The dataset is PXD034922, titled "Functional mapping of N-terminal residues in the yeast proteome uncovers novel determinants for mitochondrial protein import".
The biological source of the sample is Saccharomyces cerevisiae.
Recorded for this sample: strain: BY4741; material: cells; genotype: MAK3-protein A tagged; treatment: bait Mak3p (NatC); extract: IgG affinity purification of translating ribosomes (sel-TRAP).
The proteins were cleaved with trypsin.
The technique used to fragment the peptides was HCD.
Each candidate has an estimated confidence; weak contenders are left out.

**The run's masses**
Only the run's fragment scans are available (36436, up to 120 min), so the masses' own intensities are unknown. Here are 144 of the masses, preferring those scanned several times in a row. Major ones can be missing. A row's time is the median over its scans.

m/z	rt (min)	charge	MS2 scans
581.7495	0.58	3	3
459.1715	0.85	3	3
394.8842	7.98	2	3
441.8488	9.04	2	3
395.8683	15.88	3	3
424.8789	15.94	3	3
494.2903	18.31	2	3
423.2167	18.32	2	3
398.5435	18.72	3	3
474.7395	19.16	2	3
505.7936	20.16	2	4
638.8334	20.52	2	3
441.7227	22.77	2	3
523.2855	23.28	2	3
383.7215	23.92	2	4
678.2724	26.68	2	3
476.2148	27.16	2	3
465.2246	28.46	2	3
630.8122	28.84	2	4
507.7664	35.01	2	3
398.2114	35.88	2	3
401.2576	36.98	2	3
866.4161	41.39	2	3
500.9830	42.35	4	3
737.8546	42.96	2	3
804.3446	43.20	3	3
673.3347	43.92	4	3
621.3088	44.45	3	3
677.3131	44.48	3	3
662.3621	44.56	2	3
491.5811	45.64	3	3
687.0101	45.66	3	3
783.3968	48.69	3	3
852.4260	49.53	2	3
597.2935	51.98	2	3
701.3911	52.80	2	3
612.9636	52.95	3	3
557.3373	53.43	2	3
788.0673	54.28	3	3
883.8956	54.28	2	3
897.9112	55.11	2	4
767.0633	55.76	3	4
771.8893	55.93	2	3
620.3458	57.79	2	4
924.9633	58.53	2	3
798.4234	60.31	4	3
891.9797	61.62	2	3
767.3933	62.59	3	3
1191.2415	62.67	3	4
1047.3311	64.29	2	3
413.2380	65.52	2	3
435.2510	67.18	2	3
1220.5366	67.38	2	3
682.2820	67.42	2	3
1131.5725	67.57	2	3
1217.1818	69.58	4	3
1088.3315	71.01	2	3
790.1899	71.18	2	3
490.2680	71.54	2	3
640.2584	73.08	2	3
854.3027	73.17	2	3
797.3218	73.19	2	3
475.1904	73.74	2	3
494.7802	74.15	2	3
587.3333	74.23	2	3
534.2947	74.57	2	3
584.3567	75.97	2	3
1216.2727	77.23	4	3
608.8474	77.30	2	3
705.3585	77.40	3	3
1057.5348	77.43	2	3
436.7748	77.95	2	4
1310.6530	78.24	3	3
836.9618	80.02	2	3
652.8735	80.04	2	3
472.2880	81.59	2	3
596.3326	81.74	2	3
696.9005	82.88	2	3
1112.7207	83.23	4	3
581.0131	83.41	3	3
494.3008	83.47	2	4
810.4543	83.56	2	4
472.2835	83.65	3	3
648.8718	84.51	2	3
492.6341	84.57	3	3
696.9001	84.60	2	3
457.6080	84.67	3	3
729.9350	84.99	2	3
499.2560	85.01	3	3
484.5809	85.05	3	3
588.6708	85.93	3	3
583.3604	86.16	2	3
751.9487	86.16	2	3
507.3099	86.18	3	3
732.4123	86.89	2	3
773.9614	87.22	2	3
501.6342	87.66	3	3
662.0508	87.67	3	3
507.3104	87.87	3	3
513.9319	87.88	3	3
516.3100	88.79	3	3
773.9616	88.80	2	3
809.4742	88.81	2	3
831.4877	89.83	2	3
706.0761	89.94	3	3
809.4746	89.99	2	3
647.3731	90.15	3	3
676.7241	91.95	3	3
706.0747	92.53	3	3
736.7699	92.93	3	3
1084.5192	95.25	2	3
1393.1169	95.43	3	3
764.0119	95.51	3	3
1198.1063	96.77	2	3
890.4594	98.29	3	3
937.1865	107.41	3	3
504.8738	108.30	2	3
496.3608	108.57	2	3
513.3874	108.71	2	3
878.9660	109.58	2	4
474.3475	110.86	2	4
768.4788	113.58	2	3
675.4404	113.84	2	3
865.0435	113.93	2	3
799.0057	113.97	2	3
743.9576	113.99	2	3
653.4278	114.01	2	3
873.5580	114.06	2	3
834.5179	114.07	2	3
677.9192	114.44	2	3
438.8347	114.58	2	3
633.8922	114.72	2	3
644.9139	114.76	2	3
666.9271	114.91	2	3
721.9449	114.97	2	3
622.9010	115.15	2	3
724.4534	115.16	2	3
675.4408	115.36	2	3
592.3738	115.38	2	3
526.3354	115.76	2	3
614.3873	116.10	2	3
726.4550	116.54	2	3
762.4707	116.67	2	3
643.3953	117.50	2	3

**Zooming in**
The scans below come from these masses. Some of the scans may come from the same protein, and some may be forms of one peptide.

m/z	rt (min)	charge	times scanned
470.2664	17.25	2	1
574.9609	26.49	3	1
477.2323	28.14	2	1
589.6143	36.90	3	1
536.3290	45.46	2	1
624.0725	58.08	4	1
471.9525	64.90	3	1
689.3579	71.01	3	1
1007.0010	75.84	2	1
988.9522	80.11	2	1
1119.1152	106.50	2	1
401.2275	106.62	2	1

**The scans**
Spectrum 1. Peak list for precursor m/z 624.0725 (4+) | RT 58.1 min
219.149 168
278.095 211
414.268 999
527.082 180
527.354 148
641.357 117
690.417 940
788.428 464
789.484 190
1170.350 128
Ion assignments:
mz,ion
414.268,y4
527.354,y5
690.417,y6
789.484,y7
Possible peptides:
1. SFHNEKPETESLSAFVYLPGLK (low, 60%)
2. something unlisted (low, 40%)

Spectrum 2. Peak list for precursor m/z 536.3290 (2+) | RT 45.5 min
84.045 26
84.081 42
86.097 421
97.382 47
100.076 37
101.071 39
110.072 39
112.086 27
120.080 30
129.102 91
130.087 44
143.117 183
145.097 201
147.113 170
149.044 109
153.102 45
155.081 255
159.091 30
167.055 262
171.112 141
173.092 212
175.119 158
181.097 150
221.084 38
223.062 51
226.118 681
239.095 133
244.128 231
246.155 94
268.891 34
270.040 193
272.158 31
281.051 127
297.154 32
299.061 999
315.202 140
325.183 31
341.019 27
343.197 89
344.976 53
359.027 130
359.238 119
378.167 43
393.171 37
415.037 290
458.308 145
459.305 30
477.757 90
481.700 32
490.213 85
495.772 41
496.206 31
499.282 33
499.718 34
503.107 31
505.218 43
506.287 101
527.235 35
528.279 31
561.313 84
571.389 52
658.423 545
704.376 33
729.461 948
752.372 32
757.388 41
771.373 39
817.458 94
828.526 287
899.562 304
Ion assignments:
mz,ion
175.119,y1
246.155,y2
359.238,y3
458.308,y4
571.389,y5
658.423,y6
729.461,y7
828.526,y8
899.562,y9
173.092,b2
244.128,b3
343.197,b4
155.081,b2-H2O
226.118,b3-H2O
325.183,b4-H2O
145.097,a2
315.202,a4
143.117,internal-AV-CO
171.112,internal-AV
272.158,internal-TAV
86.097,immonium L/I
112.086,immonium R-NH3
Possible peptides:
1. ATAVASLVLAR (high, 99%)

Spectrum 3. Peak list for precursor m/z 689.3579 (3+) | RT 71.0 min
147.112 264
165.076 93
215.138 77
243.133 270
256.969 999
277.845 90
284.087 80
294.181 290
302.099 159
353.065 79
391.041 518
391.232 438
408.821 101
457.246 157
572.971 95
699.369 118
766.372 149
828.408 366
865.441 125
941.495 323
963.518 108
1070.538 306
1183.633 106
Ion assignments:
mz,ion
147.112,y1
294.181,y2
457.246,y3
699.369,y5
828.408,y6
941.495,y7
1070.538,y8
766.372,b7-H2O
865.441,b8-H2O
215.138,internal-LE-CO
243.133,internal-LE
Possible peptides:
1. EKNPDLSVLELEELYFK (fairly high, 90%)

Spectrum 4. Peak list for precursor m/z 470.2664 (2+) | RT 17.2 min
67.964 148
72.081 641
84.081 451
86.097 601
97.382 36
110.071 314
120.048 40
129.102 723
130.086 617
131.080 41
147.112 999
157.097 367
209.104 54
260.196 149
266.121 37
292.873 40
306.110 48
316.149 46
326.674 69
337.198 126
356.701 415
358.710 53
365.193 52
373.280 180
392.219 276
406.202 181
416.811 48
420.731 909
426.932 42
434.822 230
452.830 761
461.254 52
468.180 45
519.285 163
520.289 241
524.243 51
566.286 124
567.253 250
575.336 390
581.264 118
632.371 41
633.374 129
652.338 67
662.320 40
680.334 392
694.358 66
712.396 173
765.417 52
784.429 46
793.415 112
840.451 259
Ion assignments:
mz,ion
147.112,y1
260.196,y2
373.280,y3
575.336,y5
712.396,y6
356.701,y6²⁺
392.219,y7²⁺
840.451,y8
420.731,y8²⁺
157.097,b2
365.193,b4
567.253,b6
680.334,b7
793.415,b8
130.086,y1-NH3
765.417,y7-H2O
662.320,b7-H2O
129.102,a2
337.198,a4
652.338,a7
461.254,prec-H2O²⁺
209.104,internal-AH
316.149,internal-SDL
72.081,immonium V
84.081,immonium K-NH3
86.097,immonium L/I
110.071,immonium H
Possible peptides:
1. VGAHSDLLK (high, 99%)

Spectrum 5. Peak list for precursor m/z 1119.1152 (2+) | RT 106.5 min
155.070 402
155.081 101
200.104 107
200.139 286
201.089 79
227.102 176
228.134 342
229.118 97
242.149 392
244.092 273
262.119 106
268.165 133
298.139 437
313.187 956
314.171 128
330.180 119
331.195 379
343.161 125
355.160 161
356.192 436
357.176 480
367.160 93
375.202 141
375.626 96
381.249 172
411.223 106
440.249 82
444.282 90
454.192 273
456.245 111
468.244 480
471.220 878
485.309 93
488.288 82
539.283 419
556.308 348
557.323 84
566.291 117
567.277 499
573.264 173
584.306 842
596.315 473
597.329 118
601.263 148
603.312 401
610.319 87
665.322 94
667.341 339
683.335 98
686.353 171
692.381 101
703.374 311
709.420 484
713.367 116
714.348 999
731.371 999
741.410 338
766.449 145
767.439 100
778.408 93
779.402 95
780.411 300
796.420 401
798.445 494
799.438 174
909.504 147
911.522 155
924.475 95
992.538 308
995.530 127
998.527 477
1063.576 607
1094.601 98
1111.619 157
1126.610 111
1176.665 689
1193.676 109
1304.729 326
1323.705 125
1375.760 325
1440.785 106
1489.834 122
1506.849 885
Ion assignments:
mz,ion
331.195,y3
444.282,y4
741.410,y7
798.445,y8
911.522,y9
1126.610,y11
1506.849,y15
228.134,b2
356.192,b3
471.220,b4
584.306,b5
731.371,b6
998.527,b9
1111.619,b10
313.187,y3-H2O
314.171,y3-NH3
1489.834,y15-NH3
454.192,b4-NH3
566.291,b5-H2O
567.277,b5-NH3
713.367,b6-H2O
714.348,b6-NH3
1094.601,b10-NH3
200.139,a2
556.308,a5
703.374,a6
155.081,internal-PG
200.104,internal-QA
227.102,internal-PE
229.118,internal-DL
242.149,internal-LQ
244.092,internal-QD
268.165,internal-PGI
298.139,internal-PEA
355.160,internal-GPEA
357.176,internal-LQD
381.249,internal-PGII
411.223,internal-PEAI
539.283,internal-PEAIQ
610.319,internal-PEAIQA
Possible peptides:
1. NLQDLFPGIISQLGPEAIQAL (high, 99%)

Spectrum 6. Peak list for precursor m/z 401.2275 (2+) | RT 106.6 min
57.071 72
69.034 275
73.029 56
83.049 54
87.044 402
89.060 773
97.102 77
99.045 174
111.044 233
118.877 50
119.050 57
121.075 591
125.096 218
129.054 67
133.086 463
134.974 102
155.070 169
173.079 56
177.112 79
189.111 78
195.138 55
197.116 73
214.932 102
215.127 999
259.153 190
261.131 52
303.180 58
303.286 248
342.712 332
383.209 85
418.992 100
Ion assignments: nothing assigned
Possible peptides: no reliable match

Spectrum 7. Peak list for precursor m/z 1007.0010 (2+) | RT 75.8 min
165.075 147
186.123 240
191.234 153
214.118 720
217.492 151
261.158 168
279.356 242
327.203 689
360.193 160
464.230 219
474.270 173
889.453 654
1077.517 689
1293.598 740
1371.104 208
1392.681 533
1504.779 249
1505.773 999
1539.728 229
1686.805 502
Ion assignments:
mz,ion
464.230,y4
889.453,y9
1077.517,y11
1293.598,y13
1392.681,y14
1539.728,y15
1686.805,y16
214.118,b2
327.203,b3
474.270,b4
186.123,a2
261.158,internal-IF
Possible peptides:
1. NVIFFVTDGMGPASLSMAR (fairly high, 90%)

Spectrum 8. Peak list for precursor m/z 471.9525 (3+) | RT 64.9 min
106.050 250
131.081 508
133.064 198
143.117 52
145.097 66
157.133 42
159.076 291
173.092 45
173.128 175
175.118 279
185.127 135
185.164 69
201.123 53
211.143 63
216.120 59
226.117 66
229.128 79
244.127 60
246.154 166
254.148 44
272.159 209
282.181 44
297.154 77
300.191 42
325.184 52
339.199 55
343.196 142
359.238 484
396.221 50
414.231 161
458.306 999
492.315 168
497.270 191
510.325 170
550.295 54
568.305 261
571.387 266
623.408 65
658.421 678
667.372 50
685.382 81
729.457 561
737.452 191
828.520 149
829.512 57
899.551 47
Relative to scan 2, the neutral mass is about 342.19 Da heavier. The peaks in common include that scan's y2, y3, y4, y5, y6, y7, y8 and y9. Shifted by that mass: that scan's b4 to 685.382 (b8 here).
Ion assignments:
mz,ion
175.118,y1
246.154,y2
359.238,y3
458.306,y4
571.387,y5
658.421,y6
729.457,y7
828.520,y8
899.551,y9
159.076,b2
272.159,b3
343.196,b4
414.231,b5
685.382,b8
229.128,y2-NH3
254.148,b3-H2O
325.184,b4-H2O
396.221,b5-H2O
497.270,b6-H2O
568.305,b7-H2O
667.372,b8-H2O
131.081,a2
145.097,internal-AT-CO
157.133,internal-AI-CO
173.092,internal-AT
173.128,internal-SL-CO
185.127,internal-AI
201.123,internal-SL
226.117,internal-AAT-H2O
244.127,internal-AAT
282.181,internal-SLV-H2O
300.191,internal-SLV
Possible peptides:
1. SAIAATAVASLVLAR (high, 99%)

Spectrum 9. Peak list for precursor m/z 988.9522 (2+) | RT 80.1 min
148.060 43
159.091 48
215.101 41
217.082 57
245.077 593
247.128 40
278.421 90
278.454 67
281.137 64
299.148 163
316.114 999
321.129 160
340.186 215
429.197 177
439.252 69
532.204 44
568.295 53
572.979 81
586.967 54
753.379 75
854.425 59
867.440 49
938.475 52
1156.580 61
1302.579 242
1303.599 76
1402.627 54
Ion assignments:
mz,ion
148.060,y1
247.128,y2
245.077,b2
316.114,b3
429.197,b4
867.440,b8
217.082,a2
215.101,internal-DV
340.186,internal-IPE
439.252,internal-PELV
568.295,internal-PELVE
Possible peptides:
1. DEAIPELVEGQTFDADVE (fairly high, 90%)

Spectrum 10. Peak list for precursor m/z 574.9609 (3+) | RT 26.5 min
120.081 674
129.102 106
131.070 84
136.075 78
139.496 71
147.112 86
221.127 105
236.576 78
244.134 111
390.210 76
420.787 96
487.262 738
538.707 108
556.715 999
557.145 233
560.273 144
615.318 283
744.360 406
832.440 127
Ion assignments:
mz,ion
390.210,y3
487.262,y4
244.134,y4²⁺
615.318,y5
744.360,y6
832.440,b8
120.081,immonium F
Possible peptides:
1. KSVVSTETFEQPSQR (fairly high, 90%)

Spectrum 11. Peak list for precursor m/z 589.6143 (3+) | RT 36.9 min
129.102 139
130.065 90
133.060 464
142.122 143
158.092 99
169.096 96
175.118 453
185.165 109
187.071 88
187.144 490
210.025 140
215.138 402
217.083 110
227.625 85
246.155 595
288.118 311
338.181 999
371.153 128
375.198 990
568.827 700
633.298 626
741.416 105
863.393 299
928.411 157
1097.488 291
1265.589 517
Ion assignments:
mz,ion
175.118,y1
338.181,y2
863.393,y7
1097.488,y9
1265.589,y11
633.298,y11²⁺
215.138,b2
158.092,y1-NH3
187.144,a2
169.096,internal-PA
187.071,internal-DA
217.083,internal-TD
288.118,internal-TDA
Possible peptides:
1. ITDATPASFSSHVDYR (fairly high, 90%)

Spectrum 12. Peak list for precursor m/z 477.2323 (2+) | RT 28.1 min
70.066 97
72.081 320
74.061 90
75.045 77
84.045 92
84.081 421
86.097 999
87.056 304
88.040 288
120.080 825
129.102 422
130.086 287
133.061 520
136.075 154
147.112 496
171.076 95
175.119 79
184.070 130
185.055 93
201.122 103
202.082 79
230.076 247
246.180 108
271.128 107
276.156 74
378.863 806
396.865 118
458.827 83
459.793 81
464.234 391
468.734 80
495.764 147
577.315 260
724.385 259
Ion assignments:
mz,ion
147.112,y1
276.156,y2
464.234,y4
577.315,y5
724.385,y6
230.076,b2
129.102,y1-H2O
130.086,y1-NH3
87.056,a1
202.082,a2
201.122,internal-LS
74.061,immonium T
84.045,immonium E-H2O
84.081,immonium K-NH3
86.097,immonium L/I
88.040,immonium D
120.080,immonium F
Possible peptides:
1. NDFLSTEK (high, 99%)

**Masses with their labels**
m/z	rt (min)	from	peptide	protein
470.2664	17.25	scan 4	VGAHSDLLK	RPL4A (or a close relative)
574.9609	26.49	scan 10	KSVVSTETFEQPSQR	RPL27A (or a close relative)
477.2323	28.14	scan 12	NDFLSTEK	CMS1
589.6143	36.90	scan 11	ITDATPASFSSHVDYR	PHO8
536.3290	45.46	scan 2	ATAVASLVLAR	RPL4A (or a close relative)
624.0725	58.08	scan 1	SFHNEKPETESLSAFVYLPGLK (uncertain)	MDH3, if the peptide is right
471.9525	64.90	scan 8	SAIAATAVASLVLAR	RPL4A (or a close relative)
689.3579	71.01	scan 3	EKNPDLSVLELEELYFK	CMS1
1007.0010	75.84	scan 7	NVIFFVTDGMGPASLSMAR	PHO8
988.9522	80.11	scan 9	DEAIPELVEGQTFDADVE	EGD1
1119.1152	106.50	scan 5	NLQDLFPGIISQLGPEAIQAL	EGD1
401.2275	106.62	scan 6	unknown	-

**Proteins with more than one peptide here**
- Scans 2, 4 and 8: 3 peptides of Large ribosomal subunit protein uL4A (RPL4A, P10664). These scans cover residues 124-138 and 172-180 of its 362 residues. Each could also come from a close relative.
- Scans 3 and 12: 2 peptides of Protein CMS1 (CMS1, Q07897). These scans cover residues 116-132 and 134-141 of its 291 residues.
- Scans 5 and 9: 2 peptides of Nascent polypeptide-associated complex subunit beta-1 (EGD1, Q02642). These scans cover residues 98-118 and 140-157 of its 157 residues.
- Scans 7 and 11: 2 peptides of Repressible alkaline phosphatase (PHO8, P11491). These scans cover residues 68-86 and 172-187 of its 566 residues.